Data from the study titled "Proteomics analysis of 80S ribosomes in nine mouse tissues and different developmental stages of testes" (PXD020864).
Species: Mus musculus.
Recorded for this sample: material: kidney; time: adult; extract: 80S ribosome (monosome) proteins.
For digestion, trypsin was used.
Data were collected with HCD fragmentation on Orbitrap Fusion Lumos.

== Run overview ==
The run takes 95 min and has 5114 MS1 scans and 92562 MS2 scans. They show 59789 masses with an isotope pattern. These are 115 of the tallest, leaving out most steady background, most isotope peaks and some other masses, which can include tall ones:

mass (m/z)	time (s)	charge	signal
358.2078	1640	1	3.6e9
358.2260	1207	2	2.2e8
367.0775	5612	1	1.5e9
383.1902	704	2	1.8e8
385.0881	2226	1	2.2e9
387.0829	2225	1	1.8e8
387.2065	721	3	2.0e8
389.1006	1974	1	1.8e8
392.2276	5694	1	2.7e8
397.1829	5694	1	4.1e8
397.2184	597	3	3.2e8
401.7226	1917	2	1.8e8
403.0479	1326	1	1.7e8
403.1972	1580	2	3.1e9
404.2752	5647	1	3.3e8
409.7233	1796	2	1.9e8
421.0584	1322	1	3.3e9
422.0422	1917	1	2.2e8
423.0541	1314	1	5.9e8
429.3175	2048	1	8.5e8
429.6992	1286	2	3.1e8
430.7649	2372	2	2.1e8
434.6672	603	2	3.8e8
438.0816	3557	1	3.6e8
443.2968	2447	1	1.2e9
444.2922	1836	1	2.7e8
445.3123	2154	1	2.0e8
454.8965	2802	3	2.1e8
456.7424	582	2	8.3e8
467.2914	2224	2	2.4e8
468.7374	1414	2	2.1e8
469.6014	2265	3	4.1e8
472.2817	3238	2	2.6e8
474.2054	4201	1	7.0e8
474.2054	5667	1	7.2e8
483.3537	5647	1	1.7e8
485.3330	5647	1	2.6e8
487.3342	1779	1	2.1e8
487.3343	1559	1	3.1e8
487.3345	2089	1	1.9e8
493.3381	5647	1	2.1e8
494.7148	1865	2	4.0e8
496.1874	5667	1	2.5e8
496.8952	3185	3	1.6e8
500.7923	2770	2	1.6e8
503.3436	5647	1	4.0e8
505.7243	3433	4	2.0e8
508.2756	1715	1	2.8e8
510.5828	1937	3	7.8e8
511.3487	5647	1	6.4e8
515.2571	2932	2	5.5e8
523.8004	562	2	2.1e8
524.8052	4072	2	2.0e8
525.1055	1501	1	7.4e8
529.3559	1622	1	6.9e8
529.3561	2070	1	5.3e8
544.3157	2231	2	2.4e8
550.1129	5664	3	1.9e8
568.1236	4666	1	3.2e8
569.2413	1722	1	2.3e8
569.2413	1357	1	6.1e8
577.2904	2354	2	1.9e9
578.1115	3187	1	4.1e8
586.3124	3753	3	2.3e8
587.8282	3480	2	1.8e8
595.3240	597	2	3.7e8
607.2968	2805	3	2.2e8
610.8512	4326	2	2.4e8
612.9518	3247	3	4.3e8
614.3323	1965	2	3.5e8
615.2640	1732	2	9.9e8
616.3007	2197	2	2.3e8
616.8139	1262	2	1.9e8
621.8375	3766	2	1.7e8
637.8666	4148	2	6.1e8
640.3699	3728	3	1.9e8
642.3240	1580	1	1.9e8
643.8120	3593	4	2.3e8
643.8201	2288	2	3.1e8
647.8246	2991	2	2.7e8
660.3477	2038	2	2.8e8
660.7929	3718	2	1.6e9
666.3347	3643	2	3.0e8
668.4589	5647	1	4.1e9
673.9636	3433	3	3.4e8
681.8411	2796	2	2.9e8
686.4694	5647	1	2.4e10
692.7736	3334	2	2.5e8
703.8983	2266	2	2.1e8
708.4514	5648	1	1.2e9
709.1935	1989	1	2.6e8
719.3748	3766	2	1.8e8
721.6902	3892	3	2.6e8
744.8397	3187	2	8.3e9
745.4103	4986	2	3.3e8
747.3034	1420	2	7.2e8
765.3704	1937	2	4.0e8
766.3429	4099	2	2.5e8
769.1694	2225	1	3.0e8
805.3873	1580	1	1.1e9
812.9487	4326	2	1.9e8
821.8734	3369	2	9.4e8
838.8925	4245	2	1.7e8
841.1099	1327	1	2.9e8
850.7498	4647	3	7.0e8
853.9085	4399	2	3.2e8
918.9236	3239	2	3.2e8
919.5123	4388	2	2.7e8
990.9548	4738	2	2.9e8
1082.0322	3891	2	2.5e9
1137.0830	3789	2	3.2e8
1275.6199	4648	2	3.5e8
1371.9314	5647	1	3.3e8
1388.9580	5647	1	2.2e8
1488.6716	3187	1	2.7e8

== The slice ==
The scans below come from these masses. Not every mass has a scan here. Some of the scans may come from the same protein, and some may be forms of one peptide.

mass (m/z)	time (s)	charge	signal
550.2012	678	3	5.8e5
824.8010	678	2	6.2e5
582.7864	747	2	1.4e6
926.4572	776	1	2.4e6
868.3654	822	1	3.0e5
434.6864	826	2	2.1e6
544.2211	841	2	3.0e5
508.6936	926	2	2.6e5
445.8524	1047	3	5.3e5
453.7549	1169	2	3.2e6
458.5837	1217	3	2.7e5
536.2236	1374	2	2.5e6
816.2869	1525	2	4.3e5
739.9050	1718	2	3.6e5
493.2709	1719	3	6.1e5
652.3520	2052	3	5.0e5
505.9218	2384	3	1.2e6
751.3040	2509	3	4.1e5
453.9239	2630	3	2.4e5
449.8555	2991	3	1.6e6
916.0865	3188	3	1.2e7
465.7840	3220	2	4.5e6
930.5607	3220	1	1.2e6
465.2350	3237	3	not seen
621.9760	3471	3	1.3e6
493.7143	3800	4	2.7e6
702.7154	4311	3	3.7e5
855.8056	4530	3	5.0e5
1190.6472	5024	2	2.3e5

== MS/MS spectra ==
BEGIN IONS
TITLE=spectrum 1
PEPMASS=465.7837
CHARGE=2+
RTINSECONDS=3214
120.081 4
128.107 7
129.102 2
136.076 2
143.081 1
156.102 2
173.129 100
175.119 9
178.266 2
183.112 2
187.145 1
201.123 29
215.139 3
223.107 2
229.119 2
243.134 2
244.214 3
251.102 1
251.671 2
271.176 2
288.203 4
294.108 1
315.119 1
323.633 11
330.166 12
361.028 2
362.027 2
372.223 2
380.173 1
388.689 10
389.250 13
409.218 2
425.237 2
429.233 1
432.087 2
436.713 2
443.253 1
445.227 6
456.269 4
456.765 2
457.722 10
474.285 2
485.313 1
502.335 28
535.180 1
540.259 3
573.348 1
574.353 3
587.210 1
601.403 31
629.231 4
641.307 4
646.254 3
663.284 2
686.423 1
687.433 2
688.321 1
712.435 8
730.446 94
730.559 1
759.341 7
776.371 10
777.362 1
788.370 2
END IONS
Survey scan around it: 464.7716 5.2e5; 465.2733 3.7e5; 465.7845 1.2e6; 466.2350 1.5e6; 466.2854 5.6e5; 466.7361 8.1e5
Plausible peptides:
* SIEVLTLR (99%)
Protein: Low-density lipoprotein receptor-related protein 2 (Lrp2, A2ARV4)
Matched peaks: {"y1": 175.119, "y2": 288.203, "y3": 389.250, "y4": 502.335, "y4 2+": 251.671, "y5": 601.403, "y6": 730.446, "b2": 201.123, "b3": 330.166, "b4": 429.233, "y2-NH3": 271.176, "y3-NH3": 372.223, "y4-NH3": 485.313, "y6-H2O": 712.435, "b2-H2O": 183.112, "a2": 173.129, "int(LT-CO)": 187.145, "int(LT)": 215.139, "int(EV)": 229.119, "int(IE)": 243.134, "int(EVLT)": 443.253}
Looks chimeric with: AAFTMFSR, charge 2, m/z 465.73; its peaks: b2 143.081, y3 409.218, y4 540.259, y5 641.307, y6 788.370

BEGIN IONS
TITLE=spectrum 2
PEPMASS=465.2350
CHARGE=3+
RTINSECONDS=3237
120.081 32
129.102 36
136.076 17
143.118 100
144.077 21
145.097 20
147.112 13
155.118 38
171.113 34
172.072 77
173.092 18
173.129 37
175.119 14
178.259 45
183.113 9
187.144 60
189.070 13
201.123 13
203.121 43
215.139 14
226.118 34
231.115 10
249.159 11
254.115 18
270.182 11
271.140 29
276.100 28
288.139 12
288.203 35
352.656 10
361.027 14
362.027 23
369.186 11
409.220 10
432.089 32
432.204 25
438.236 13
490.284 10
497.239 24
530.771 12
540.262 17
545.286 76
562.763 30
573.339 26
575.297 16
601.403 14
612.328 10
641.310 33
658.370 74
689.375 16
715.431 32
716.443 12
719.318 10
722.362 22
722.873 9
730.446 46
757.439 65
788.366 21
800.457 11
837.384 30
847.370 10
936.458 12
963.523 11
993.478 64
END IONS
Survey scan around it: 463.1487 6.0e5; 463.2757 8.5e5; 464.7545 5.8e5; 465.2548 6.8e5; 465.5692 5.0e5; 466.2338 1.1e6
Plausible peptides:
* GIVMGVDFHYQK (99%)
Protein: Low-density lipoprotein receptor-related protein 2 (Lrp2, A2ARV4)
Matched peaks: {"y1": 147.112, "y3": 438.236, "y4": 575.297, "y5": 722.362, "y6": 837.384, "y7": 936.458, "y8": 993.478, "y8 2+": 497.239, "y9 2+": 562.763, "b2": 171.113, "b3": 270.182, "y1-H2O": 129.102, "a2": 143.118, "int(VMG)": 288.139, "immonium F": 120.081, "immonium Y": 136.076}

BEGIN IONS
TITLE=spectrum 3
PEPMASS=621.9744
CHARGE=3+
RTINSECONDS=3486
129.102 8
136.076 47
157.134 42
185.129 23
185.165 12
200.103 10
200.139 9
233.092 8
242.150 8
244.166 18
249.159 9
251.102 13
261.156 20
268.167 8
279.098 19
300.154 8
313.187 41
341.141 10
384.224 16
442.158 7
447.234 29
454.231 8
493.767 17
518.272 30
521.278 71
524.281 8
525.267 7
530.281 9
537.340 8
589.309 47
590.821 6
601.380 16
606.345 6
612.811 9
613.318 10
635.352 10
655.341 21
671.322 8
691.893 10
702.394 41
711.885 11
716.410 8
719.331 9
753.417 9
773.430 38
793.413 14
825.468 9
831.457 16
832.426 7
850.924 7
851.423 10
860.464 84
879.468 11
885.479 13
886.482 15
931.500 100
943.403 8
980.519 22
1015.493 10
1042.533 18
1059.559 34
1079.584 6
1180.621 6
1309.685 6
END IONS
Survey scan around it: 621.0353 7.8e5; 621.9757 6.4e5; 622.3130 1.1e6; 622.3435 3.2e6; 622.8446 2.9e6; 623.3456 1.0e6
Plausible peptides:
* YDYIETVTYDGIQRK (99%)
Protein: Low-density lipoprotein receptor-related protein 2 (Lrp2, A2ARV4)
Matched peaks: {"y5": 601.380, "y6": 716.410, "y7": 879.468, "y8": 980.519, "y9": 1079.584, "y10": 1180.621, "y10 2+": 590.821, "y11": 1309.685, "y11 2+": 655.341, "y12 2+": 711.885, "y13 2+": 793.413, "y14 2+": 850.924, "b2": 279.098, "b3": 442.158, "y1-H2O": 129.102, "a2": 251.102, "immonium Y": 136.076, "y14 2+ isotope": 851.423}
Looks chimeric with: ALQASALAAWGGK, charge 2, m/z 622.34; its peaks: b2 185.129, y3 261.156, b3 313.187, b4 384.224, y4 447.234, y5 518.272, y6 589.309, y7 702.394, y8 773.430, y9 860.464, y10 931.500, y11 1059.559

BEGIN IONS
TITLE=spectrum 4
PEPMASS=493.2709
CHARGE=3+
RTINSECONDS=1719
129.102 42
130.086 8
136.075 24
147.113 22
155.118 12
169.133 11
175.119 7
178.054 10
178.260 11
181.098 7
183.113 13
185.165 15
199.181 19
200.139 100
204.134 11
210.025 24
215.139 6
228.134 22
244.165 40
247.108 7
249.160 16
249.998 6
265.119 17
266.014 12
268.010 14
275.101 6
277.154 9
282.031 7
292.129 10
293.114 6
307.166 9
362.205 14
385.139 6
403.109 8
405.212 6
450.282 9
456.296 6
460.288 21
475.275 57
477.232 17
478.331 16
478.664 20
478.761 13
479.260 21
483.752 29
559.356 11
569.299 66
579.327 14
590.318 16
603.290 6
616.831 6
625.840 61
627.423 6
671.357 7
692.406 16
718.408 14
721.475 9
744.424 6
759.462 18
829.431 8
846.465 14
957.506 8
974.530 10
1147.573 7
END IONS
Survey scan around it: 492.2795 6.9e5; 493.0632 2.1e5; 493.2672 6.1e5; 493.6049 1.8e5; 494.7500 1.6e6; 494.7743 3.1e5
Plausible peptides:
* NIIYQQKIDGTGK (99%)
Protein: Low-density lipoprotein receptor-related protein 2 (Lrp2, A2ARV4)
Matched peaks: {"y1": 147.113, "y2": 204.134, "y4": 362.205, "y5": 477.232, "y6": 590.318, "y7": 718.408, "y8": 846.465, "y9": 974.530, "y10 2+": 569.299, "y11 2+": 625.840, "b2": 228.134, "y1-H2O": 129.102, "y1-NH3": 130.086, "y8-NH3": 829.431, "y9-NH3": 957.506, "y9-H2O 2+": 478.761, "y9-NH3 2+": 479.260, "y11-H2O 2+": 616.831, "a2": 200.139, "int(IY-CO)": 249.160, "int(IY)": 277.154, "int(YQ)": 292.129, "int(IYQ)": 405.212, "immonium Y": 136.075}

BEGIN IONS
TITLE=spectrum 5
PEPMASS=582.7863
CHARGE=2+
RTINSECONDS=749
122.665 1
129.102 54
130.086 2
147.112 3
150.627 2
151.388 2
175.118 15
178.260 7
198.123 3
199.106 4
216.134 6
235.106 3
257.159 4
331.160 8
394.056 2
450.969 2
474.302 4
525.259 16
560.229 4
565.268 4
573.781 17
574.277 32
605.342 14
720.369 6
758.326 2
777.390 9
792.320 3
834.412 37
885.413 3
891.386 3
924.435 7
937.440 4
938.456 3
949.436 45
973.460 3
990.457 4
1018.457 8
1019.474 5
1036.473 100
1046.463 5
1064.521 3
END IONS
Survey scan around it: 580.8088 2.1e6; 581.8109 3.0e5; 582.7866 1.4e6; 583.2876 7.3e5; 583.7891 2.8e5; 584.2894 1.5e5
Plausible peptides:
* KSDGGDMTVVR (99%)
Protein: Low-density lipoprotein receptor-related protein 2 (Lrp2, A2ARV4)
Matched peaks: {"y1": 175.118, "y4": 474.302, "y5": 605.342, "y6": 720.369, "y7": 777.390, "y8": 834.412, "y9": 949.436, "y10": 1036.473, "b2": 216.134, "b3": 331.160, "b6": 560.229, "b8": 792.320, "b9": 891.386, "b10": 990.457, "y2-NH3": 257.159, "y10-H2O": 1018.457, "b2-H2O": 198.123, "b2-NH3": 199.106, "prec-H2O 2+": 573.781, "prec-NH3 2+": 574.277}

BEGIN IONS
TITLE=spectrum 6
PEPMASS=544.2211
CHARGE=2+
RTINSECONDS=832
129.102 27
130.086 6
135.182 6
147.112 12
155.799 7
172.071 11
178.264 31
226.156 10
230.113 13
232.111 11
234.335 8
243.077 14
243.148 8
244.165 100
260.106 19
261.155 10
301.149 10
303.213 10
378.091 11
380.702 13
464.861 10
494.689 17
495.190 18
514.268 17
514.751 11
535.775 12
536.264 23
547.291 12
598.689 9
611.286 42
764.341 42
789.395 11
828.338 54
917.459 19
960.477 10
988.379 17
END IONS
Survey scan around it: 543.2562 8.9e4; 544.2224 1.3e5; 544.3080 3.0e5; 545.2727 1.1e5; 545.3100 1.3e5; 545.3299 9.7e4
Plausible peptides:
* VC(cam)GC(cam)PYGM(ox)K (99%)
Protein: Low-density lipoprotein receptor-related protein 2 (Lrp2, A2ARV4)
Matched peaks: {"y1": 147.112, "y5": 611.286, "y7": 828.338, "y8": 988.379, "y8 2+": 494.689, "b2": 260.106, "y1-H2O": 129.102, "y1-NH3": 130.086, "y5-CH4SO": 547.291, "y7-CH4SO": 764.341, "a2": 232.111, "int(C(cam)GC(cam))": 378.091, "y8 2+ isotope": 495.190}

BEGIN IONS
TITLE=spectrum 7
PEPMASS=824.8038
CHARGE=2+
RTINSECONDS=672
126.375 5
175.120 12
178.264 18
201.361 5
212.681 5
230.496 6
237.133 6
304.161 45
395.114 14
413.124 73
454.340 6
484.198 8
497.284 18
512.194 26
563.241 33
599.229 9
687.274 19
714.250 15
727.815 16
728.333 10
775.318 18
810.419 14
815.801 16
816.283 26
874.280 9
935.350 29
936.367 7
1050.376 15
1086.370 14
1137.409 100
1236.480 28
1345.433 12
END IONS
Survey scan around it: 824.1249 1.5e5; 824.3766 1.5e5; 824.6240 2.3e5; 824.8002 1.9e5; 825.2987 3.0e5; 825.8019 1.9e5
Plausible peptides:
* C(cam)DHVSDC(cam)PDGSDER (99%)
Protein: Low-density lipoprotein receptor-related protein 2 (Lrp2, A2ARV4)
Matched peaks: {"y1": 175.120, "y2": 304.161, "y5": 563.241, "y7": 775.318, "y8": 935.350, "y9": 1050.376, "y10": 1137.409, "y11": 1236.480, "y12 2+": 687.274, "b3": 413.124, "b4": 512.194, "b5": 599.229, "b6": 714.250, "b7": 874.280, "b9": 1086.370, "b12": 1345.433, "b3-H2O": 395.114, "a4": 484.198, "prec-H2O 2+": 815.801, "prec-NH3 2+": 816.283, "int(HV)": 237.133}

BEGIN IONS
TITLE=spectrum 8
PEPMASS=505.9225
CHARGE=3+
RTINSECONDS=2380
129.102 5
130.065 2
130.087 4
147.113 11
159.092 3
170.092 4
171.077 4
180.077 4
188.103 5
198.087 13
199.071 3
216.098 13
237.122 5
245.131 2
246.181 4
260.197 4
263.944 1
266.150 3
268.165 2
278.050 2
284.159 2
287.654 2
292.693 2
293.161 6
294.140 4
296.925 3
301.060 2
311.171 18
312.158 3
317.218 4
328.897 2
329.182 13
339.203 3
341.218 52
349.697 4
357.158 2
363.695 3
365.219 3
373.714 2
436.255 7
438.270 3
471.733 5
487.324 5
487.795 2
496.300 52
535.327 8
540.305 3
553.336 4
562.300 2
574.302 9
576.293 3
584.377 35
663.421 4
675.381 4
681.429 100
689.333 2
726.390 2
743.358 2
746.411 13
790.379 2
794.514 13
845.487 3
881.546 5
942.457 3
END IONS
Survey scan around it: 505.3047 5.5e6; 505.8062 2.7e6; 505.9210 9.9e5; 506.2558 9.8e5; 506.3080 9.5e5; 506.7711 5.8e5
Plausible peptides:
* HRVFWTDPMQAK (90%)
Protein: Low-density lipoprotein receptor-related protein 2 (Lrp2, A2ARV4)
Matched peaks: {"y1": 147.113, "y5": 574.302, "y5 2+": 287.654, "y6": 689.333, "y7": 790.379, "b4": 540.305, "b5": 726.390, "b5 2+": 363.695, "b7": 942.457, "b7 2+": 471.733, "y1-H2O": 129.102, "y1-NH3": 130.087, "y3-NH3": 329.182, "immonium W": 159.092}
Looks chimeric with: QSLPPGLAVK, charge 2, m/z 505.31; its peaks: b2 216.098, y2 246.181, y3 317.218, y5 487.324, y6 584.377, y7 681.429, y8 794.514, y9 881.546

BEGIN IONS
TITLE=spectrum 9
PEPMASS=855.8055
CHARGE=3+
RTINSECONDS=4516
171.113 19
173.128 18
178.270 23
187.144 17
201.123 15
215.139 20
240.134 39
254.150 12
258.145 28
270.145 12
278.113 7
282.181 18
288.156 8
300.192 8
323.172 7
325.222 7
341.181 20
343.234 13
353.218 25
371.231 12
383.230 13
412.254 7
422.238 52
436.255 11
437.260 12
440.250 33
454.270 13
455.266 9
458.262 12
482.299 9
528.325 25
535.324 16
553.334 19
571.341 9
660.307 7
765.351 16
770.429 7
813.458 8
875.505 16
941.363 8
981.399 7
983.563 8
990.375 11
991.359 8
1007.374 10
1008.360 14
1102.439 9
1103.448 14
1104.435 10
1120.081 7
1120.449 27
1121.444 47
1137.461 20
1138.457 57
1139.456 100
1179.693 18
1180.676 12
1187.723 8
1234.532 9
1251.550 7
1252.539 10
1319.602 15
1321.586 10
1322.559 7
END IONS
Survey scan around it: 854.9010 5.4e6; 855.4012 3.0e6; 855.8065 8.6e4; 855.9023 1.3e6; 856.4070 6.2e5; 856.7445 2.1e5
Plausible peptides:
* TLITNDGTPLGVGFPVGIAVDPARGK (90%)
Protein: Low-density lipoprotein receptor-related protein 2 (Lrp2, A2ARV4)
Matched peaks: {"y5": 528.325, "y8": 813.458, "y10": 983.563, "y12": 1179.693, "y16 2+": 770.429, "y18 2+": 875.505, "b2": 215.139, "y9-NH3 2+": 455.266, "a2": 187.144}

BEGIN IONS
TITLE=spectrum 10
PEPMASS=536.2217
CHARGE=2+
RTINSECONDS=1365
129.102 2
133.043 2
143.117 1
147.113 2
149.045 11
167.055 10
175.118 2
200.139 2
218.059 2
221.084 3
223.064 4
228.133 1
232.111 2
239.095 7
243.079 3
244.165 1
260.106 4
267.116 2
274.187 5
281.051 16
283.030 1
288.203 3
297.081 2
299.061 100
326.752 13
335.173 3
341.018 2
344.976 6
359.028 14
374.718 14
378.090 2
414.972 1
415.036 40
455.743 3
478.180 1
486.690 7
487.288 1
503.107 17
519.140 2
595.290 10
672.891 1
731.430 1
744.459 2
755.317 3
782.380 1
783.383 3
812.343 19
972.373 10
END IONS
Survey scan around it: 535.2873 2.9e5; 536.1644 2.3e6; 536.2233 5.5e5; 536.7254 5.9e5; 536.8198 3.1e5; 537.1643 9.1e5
Against scan 6, this peptide measures about 16.00 Da lighter. Recurring here: that scan's b2 and y1. Moved by the same mass, divided by the ion's charge: scan 6's y5 to 595.290, y7 to 812.343, y8 to 972.373, y8 2+ to 486.690.
Plausible peptides:
* VC(cam)GC(cam)PYGMK (99%)
Protein: Low-density lipoprotein receptor-related protein 2 (Lrp2, A2ARV4)
Matched peaks: {"y1": 147.113, "y3": 335.173, "y5": 595.290, "y6": 755.317, "y7": 812.343, "y8": 972.373, "y8 2+": 486.690, "b2": 260.106, "y1-H2O": 129.102, "y8-NH3 2+": 478.180, "a2": 232.111, "immonium C(cam)": 133.043}

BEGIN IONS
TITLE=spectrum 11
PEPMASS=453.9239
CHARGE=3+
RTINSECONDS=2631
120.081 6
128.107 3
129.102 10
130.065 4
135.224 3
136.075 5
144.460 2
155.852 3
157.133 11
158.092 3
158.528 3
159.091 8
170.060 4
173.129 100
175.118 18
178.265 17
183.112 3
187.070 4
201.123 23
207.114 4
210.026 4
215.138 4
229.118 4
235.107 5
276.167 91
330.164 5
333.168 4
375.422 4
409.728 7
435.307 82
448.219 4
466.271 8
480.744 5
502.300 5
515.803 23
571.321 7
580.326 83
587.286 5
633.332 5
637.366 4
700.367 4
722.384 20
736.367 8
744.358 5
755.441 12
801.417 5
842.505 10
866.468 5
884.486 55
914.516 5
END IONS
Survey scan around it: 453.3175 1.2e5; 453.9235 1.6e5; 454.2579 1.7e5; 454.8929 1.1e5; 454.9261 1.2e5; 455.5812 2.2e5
Relative to scan 1, the neutral mass is about 429.20 Da heavier. The peaks in common include scan 1's b2, b3 and y1. Shifted by that mass, divided by the ion's charge: that scan's y4 2+ to 466.271 (y8 2+ here).
Plausible peptides:
* SIEVLTLRGDTR (99%)
Protein: Low-density lipoprotein receptor-related protein 2 (Lrp2, A2ARV4)
Matched peaks: {"y1": 175.118, "y2": 276.167, "y4": 448.219, "y7 2+": 409.728, "y8 2+": 466.271, "y9 2+": 515.803, "y10 2+": 580.326, "b2": 201.123, "b3": 330.164, "y1-NH3": 158.092, "y5-NH3": 587.286, "y6-NH3": 700.367, "y7-NH3": 801.417, "y8-NH3": 914.516, "y10-H2O 2+": 571.321, "b2-H2O": 183.112, "a2": 173.129, "int(LT)": 215.138, "int(EV)": 229.118}

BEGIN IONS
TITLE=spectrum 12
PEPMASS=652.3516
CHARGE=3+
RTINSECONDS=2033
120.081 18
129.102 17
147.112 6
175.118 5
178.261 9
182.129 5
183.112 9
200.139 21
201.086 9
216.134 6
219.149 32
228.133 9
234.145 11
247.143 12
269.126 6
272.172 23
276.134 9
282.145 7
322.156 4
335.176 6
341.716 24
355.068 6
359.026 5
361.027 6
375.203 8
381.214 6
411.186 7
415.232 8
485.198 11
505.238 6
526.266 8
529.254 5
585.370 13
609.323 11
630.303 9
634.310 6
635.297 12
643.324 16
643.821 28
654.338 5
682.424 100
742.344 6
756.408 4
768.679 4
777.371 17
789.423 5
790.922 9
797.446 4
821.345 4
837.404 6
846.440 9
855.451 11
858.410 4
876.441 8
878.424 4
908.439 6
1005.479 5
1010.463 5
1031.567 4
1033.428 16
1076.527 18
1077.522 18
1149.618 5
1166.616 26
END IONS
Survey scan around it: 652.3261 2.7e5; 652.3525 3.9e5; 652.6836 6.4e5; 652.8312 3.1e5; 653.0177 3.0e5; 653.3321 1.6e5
Plausible peptides:
* VFQASKQPGNTDPPTVIR (90%)
Protein: Low-density lipoprotein receptor-related protein 2 (Lrp2, A2ARV4)
Matched peaks: {"y1": 175.118, "y5": 585.370, "y6": 682.424, "y6 2+": 341.716, "y7": 797.446, "y11": 1166.616, "y15 2+": 790.922, "b2": 247.143, "b3": 375.203, "b7": 789.423, "y16-NH3 2+": 846.440, "a2": 219.149, "int(PGN)": 269.126, "int(TDPP)": 411.186, "int(QASK)": 415.232, "int(PGNTD)": 485.198, "immonium F": 120.081}

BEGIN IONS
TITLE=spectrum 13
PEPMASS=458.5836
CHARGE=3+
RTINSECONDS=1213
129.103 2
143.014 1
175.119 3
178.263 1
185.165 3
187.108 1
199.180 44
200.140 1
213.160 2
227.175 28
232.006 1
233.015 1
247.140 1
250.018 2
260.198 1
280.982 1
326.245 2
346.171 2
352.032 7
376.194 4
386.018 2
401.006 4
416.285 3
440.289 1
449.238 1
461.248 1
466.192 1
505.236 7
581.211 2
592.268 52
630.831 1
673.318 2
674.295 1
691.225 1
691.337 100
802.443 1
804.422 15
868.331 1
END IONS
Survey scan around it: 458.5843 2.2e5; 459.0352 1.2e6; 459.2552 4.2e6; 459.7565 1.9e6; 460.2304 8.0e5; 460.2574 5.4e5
Plausible peptides:
* IDGTGKEVITANR (90%)
Protein: Low-density lipoprotein receptor-related protein 2 (Lrp2, A2ARV4)
Matched peaks: {"y1": 175.119, "y4": 461.248, "y7": 802.443, "y12 2+": 630.831}
Looks chimeric with: LLVSENSR, charge 2, m/z 459.25; its peaks: b2 227.175, b3 326.245, y3 376.194, y4 505.236, y5 592.268, y6 691.337, y7 804.422

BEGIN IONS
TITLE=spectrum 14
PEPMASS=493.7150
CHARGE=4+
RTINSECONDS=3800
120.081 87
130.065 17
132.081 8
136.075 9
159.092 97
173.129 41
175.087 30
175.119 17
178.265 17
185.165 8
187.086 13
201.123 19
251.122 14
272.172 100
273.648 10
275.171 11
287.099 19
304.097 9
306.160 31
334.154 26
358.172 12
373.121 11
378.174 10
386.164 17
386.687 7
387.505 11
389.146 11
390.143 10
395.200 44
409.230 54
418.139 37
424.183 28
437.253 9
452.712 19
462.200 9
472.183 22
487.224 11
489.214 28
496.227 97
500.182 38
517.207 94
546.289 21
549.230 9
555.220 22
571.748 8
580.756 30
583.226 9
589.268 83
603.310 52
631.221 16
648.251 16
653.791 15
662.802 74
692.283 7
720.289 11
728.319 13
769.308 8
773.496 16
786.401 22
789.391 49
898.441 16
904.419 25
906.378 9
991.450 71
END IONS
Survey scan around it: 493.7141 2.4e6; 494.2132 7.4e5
Plausible peptides:
* MGDNVMFWSDWGHHPR (99%)
Protein: Low-density lipoprotein receptor-related protein 2 (Lrp2, A2ARV4)
Matched peaks: {"y1": 175.119, "y2": 272.172, "y3": 409.230, "y4": 546.289, "y4 2+": 273.648, "y5": 603.310, "y6": 789.391, "y6 2+": 395.200, "y7": 904.419, "y7 2+": 452.712, "y8": 991.450, "y8 2+": 496.227, "y9 2+": 589.268, "y10 2+": 662.802, "y11 2+": 728.319, "b3": 304.097, "b4": 418.139, "b5": 517.207, "b6": 648.251, "y6-NH3 2+": 386.687, "y8-H2O 2+": 487.224, "y9-NH3 2+": 580.756, "y10-H2O 2+": 653.791, "b5-NH3": 500.182, "b6-NH3": 631.221, "a4": 390.143, "prec-H2O 4+": 489.214, "int(GDN)": 287.099, "int(FW-CO)": 306.160, "int(FW)": 334.154, "int(GDNV)": 386.164, "int(WSD)": 389.146, "immonium F": 120.081, "immonium W": 159.092}

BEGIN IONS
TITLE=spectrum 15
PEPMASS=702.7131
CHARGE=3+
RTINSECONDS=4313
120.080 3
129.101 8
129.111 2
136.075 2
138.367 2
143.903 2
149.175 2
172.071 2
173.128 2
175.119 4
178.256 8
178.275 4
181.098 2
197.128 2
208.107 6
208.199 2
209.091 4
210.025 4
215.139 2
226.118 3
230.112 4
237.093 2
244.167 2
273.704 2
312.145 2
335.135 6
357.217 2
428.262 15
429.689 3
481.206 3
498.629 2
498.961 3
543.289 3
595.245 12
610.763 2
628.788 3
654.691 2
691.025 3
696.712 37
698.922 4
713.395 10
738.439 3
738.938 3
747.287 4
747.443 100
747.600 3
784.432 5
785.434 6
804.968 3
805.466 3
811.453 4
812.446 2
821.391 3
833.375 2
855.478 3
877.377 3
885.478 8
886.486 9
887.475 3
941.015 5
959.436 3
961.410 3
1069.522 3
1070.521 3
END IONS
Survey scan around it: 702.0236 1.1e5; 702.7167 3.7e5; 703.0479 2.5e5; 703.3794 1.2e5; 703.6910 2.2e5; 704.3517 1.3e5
Plausible peptides:
* QPGNTDPPTVIRDSINLLR (90%)
Protein: Low-density lipoprotein receptor-related protein 2 (Lrp2, A2ARV4)
Matched peaks: {"y1": 175.119, "y12 2+": 698.922, "y13 2+": 747.443, "y14 2+": 804.968, "y15 2+": 855.478, "y17 2+": 941.015, "b2": 226.118, "y13-H2O 2+": 738.439, "y13-NH3 2+": 738.938, "b2-H2O": 208.107, "b2-NH3": 209.091, "b5-NH3": 481.206, "b6-H2O": 595.245, "prec-H2O 3+": 696.712, "int(GN)": 172.071, "y14 2+ isotope": 805.466}

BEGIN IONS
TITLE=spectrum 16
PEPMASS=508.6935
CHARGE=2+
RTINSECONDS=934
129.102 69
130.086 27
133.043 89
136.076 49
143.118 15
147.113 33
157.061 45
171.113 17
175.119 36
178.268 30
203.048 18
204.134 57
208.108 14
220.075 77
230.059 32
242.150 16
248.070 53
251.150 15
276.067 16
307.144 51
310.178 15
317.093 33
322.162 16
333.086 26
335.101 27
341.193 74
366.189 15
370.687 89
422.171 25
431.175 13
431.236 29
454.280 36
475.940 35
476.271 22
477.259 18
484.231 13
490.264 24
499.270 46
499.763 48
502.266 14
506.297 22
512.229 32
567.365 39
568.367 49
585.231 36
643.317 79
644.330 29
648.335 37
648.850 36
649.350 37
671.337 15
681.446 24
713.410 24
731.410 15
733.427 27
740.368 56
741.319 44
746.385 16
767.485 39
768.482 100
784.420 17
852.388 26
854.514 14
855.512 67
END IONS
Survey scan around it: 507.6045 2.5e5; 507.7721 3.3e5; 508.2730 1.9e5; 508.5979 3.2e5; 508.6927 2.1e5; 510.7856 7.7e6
Plausible peptides:
* C(cam)DGVYDC(cam)K (99%)
Protein: Low-density lipoprotein receptor-related protein 2 (Lrp2, A2ARV4)
Matched peaks: {"y1": 147.113, "y2": 307.144, "y3": 422.171, "y4": 585.231, "y6": 741.319, "b2": 276.067, "b3": 333.086, "y1-H2O": 129.102, "y1-NH3": 130.086, "a1": 133.043, "a2": 248.070, "immonium Y": 136.076}
Looks chimeric with: C(cam)SSILLHGK, charge 2, m/z 507.77; its peaks: y2 204.134, b3 335.101, y3 341.193, y4 454.280, y5 567.365, y8 854.514

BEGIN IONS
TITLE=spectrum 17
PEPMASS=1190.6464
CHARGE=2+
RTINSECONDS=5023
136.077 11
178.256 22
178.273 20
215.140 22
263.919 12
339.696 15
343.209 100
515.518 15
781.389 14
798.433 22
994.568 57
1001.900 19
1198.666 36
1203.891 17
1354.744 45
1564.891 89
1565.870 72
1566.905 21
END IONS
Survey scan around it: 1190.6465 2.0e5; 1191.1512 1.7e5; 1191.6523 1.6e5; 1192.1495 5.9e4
Relative to scan 9, the neutral mass is about 185.12 Da lighter. Shared peaks include that scan's b2. Moved by the same mass: scan 9's y5 to 343.209 (y3 here), y10 to 798.433 (y8 here), y12 to 994.568 (y10 here).
Plausible peptides:
* TLITNDGTPLGVGFPVGIAVDPAR (90%)
Protein: Low-density lipoprotein receptor-related protein 2 (Lrp2, A2ARV4)
Matched peaks: {"y3": 343.209, "y8": 798.433, "y10": 994.568, "y12": 1198.666, "y14": 1354.744, "y16": 1564.891, "b2": 215.140}

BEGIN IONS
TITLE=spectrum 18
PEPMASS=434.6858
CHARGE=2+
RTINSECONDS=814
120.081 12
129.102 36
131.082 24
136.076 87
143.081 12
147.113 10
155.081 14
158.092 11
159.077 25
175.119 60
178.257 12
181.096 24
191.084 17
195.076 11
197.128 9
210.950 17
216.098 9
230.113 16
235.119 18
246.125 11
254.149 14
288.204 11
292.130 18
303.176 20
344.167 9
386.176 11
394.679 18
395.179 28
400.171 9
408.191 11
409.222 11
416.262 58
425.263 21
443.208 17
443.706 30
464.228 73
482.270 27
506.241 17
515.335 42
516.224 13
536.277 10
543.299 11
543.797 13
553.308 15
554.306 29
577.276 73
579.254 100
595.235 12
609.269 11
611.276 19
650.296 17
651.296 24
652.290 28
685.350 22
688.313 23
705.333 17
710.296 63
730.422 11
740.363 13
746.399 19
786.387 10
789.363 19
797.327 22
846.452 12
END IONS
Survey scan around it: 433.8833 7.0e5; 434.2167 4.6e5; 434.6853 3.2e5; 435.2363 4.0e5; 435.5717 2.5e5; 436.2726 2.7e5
Plausible peptides:
* ASMDGTMR (99%)
Protein: Low-density lipoprotein receptor-related protein 2 (Lrp2, A2ARV4)
Matched peaks: {"y1": 175.119, "y4": 464.228, "y5": 579.254, "y6": 710.296, "y7": 797.327, "b2": 159.077, "y1-NH3": 158.092, "a2": 131.082}
Looks chimeric with: HTNYTMEHIR, charge 3, m/z 434.54; its peaks: y2 288.204, y3 425.263, y4 554.306, y5 685.350, y6 786.387

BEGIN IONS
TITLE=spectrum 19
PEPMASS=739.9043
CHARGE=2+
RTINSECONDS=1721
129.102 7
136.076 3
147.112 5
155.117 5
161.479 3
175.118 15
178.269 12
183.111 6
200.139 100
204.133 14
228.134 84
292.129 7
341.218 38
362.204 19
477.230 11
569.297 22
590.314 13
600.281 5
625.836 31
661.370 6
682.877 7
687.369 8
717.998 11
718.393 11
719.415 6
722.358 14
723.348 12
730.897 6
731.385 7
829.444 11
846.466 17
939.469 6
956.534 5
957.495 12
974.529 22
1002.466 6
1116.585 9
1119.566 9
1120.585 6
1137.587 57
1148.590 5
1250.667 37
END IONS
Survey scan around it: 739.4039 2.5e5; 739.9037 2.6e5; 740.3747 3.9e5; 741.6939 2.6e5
Plausible peptides:
* NIIYQQKIDGTGK with an M+1 precursor (99%)
Protein: Low-density lipoprotein receptor-related protein 2 (Lrp2, A2ARV4)
Matched peaks: {"y1": 147.112, "y2": 204.133, "y4": 362.204, "y5": 477.230, "y6": 590.314, "y8": 846.466, "y9": 974.529, "y10": 1137.587, "y10 2+": 569.297, "y11": 1250.667, "y11 2+": 625.836, "b2": 228.134, "b3": 341.218, "y1-H2O": 129.102, "y8-NH3": 829.444, "y9-NH3": 957.495, "y10-H2O": 1119.566, "a2": 200.139, "prec-NH3 2+": 730.897, "int(YQ)": 292.129, "immonium Y": 136.076}

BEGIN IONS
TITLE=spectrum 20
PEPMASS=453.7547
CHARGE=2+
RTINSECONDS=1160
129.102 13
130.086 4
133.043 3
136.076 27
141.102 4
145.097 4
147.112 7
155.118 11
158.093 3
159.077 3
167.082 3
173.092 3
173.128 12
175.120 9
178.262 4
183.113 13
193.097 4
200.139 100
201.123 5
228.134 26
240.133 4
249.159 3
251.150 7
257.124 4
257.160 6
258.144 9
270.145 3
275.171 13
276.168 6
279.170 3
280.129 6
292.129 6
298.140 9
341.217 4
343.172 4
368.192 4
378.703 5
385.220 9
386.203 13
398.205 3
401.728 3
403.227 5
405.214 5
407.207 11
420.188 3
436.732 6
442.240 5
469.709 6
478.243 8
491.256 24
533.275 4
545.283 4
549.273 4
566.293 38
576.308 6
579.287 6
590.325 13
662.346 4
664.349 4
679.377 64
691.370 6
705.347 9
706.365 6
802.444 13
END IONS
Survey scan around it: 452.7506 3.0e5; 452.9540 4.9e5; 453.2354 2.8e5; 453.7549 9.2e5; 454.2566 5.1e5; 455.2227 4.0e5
Against scan 4, this peptide measures about 571.30 Da lighter. Recurring here: scan 4's b2 and y1. Moved by the same mass: scan 4's y8 to 275.171 (y2 here), y9 to 403.227 (y3 here).
Plausible peptides:
* NIIYQQK (98%)
Protein: Low-density lipoprotein receptor-related protein 2 (Lrp2, A2ARV4)
Matched peaks: {"y1": 147.112, "y2": 275.171, "y3": 403.227, "y4": 566.293, "y5": 679.377, "b2": 228.134, "b3": 341.217, "y1-H2O": 129.102, "y1-NH3": 130.086, "y2-H2O": 257.160, "y2-NH3": 258.144, "y3-H2O": 385.220, "y3-NH3": 386.203, "y5-NH3": 662.346, "a2": 200.139, "int(QQ)": 257.124, "int(YQ)": 292.129, "int(IYQ)": 405.214, "int(YQQ)": 420.188, "int(IYQQ)": 533.275, "immonium Y": 136.076}

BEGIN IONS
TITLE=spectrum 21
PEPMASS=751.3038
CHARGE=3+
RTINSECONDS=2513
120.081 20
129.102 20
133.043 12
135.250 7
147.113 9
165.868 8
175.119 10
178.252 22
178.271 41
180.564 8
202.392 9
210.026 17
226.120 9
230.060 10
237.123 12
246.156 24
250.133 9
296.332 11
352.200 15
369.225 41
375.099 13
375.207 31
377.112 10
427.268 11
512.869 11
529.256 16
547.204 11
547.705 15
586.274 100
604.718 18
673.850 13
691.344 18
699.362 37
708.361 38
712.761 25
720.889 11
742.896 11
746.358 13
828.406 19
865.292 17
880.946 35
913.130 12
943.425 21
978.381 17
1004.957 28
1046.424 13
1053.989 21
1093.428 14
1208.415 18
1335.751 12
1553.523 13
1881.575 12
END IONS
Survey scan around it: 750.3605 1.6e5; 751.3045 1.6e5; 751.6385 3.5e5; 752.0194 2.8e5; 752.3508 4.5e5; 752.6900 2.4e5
Plausible peptides:
* C(cam)DGTRDC(cam)LDDTDEIGC(cam)PPR (99%)
Protein: Low-density lipoprotein receptor-related protein 2 (Lrp2, A2ARV4)
Matched peaks: {"y1": 175.119, "y3": 369.225, "y4": 529.256, "y5": 586.274, "y6": 699.362, "y7": 828.406, "y8": 943.425, "y18 2+": 1046.424, "b7": 865.292, "b8": 978.381, "b9 2+": 547.204, "b10": 1208.415, "b10 2+": 604.718, "b12 2+": 712.761, "b13": 1553.523, "y3-NH3": 352.200, "a1": 133.043, "b9 2+ isotope": 547.705}

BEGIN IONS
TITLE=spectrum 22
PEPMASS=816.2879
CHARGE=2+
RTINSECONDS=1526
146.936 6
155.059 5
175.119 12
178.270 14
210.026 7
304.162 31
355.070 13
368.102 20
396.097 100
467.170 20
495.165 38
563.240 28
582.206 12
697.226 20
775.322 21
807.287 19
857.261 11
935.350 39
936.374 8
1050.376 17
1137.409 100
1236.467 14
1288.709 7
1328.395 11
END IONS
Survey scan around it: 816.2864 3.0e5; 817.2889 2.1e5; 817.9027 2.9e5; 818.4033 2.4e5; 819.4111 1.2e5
Compared with scan 7, this peptide measures about 17.03 Da lighter. Shared peaks include that scan's y1, y2, y5, y7, y8, y9, y10 and y11. Moved by the same mass: scan 7's b3 to 396.097, b4 to 495.165, b6 to 697.226, b7 to 857.261.
Plausible peptides:
* C(pyrocam)DHVSDC(cam)PDGSDER (70%)
Protein: Low-density lipoprotein receptor-related protein 2 (Lrp2, A2ARV4), if the peptide is right
Matched peaks: {"y1": 175.119, "y2": 304.162, "y5": 563.240, "y7": 775.322, "y8": 935.350, "y9": 1050.376, "y10": 1137.409, "y11": 1236.467, "b3": 396.097, "b4": 495.165, "b6": 697.226, "b7": 857.261, "a3": 368.102, "a4": 467.170, "prec-H2O 2+": 807.287}

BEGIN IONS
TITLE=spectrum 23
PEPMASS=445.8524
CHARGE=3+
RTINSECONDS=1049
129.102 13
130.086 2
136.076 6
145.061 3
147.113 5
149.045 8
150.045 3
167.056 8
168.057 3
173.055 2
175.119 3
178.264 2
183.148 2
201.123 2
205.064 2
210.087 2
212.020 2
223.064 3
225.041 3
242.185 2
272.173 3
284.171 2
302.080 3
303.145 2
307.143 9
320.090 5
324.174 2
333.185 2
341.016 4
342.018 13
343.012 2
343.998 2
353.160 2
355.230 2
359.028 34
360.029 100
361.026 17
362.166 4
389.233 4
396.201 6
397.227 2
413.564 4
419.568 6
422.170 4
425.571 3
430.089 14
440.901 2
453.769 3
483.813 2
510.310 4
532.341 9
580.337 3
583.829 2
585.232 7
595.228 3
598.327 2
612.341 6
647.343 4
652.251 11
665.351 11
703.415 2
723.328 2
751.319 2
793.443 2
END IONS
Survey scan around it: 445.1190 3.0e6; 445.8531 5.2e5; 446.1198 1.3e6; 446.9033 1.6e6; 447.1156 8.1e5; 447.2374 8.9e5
Compared with scan 16, this peptide measures about 319.16 Da heavier. The peaks in common include scan 16's y1, y2, y3 and y4. Shifted by that mass: that scan's b2 to 595.228 (b4 here), b3 to 652.251 (b5 here).
Plausible peptides:
* YRC(cam)DGVYDC(cam)K (90%)
Protein: Low-density lipoprotein receptor-related protein 2 (Lrp2, A2ARV4)
Matched peaks: {"y1": 147.113, "y2": 307.143, "y3": 422.170, "y4": 585.232, "b4": 595.228, "b5": 652.251, "b6": 751.319, "y1-H2O": 129.102, "y1-NH3": 130.086, "b2-NH3": 303.145, "immonium Y": 136.076}

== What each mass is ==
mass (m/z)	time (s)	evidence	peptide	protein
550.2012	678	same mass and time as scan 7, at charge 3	C(cam)DHVSDC(cam)PDGSDER	Lrp2
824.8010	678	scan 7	C(cam)DHVSDC(cam)PDGSDER	Lrp2
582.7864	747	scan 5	KSDGGDMTVVR	Lrp2
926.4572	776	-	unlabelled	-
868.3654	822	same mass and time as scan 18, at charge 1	ASMDGTMR	Lrp2
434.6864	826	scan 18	ASMDGTMR	Lrp2
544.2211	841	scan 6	VC(cam)GC(cam)PYGM(ox)K	Lrp2
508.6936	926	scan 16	C(cam)DGVYDC(cam)K	Lrp2
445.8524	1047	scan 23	YRC(cam)DGVYDC(cam)K	Lrp2
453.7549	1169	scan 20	NIIYQQK	Lrp2
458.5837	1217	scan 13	IDGTGKEVITANR	Lrp2
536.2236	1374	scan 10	VC(cam)GC(cam)PYGMK	Lrp2
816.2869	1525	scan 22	C(pyrocam)DHVSDC(cam)PDGSDER (uncertain)	Lrp2, if the peptide is right
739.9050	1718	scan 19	NIIYQQKIDGTGK with an M+1 precursor	Lrp2
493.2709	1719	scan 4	NIIYQQKIDGTGK	Lrp2
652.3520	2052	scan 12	VFQASKQPGNTDPPTVIR	Lrp2
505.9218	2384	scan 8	HRVFWTDPMQAK	Lrp2
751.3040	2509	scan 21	C(cam)DGTRDC(cam)LDDTDEIGC(cam)PPR	Lrp2
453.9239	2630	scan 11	SIEVLTLRGDTR	Lrp2
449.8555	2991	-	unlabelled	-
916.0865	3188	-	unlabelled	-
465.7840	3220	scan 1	SIEVLTLR	Lrp2
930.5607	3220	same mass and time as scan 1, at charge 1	SIEVLTLR	Lrp2
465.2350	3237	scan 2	GIVMGVDFHYQK	Lrp2
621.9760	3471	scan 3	YDYIETVTYDGIQRK	Lrp2
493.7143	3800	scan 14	MGDNVMFWSDWGHHPR	Lrp2
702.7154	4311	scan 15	QPGNTDPPTVIRDSINLLR	Lrp2
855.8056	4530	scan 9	TLITNDGTPLGVGFPVGIAVDPARGK	Lrp2
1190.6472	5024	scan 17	TLITNDGTPLGVGFPVGIAVDPAR	Lrp2

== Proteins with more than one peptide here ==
- Scans 1, 2, 3, 4, 5, 6, 7, 8, 9, 10, 11, 12, 13, 14, 15, 16, 17, 18, 19, 20, 21 and 23: 20 peptides of Low-density lipoprotein receptor-related protein 2 (Lrp2, A2ARV4). These scans cover residues 47-65, 127-140, 423-446, 577-591, 762-781, 940-950, 996-1004, 1206-1215, 1564-1579, 1583-1590, 1845-1856, 1860-1885 and 2301-2325 of its 4660 residues. Scan 22 may belong here too.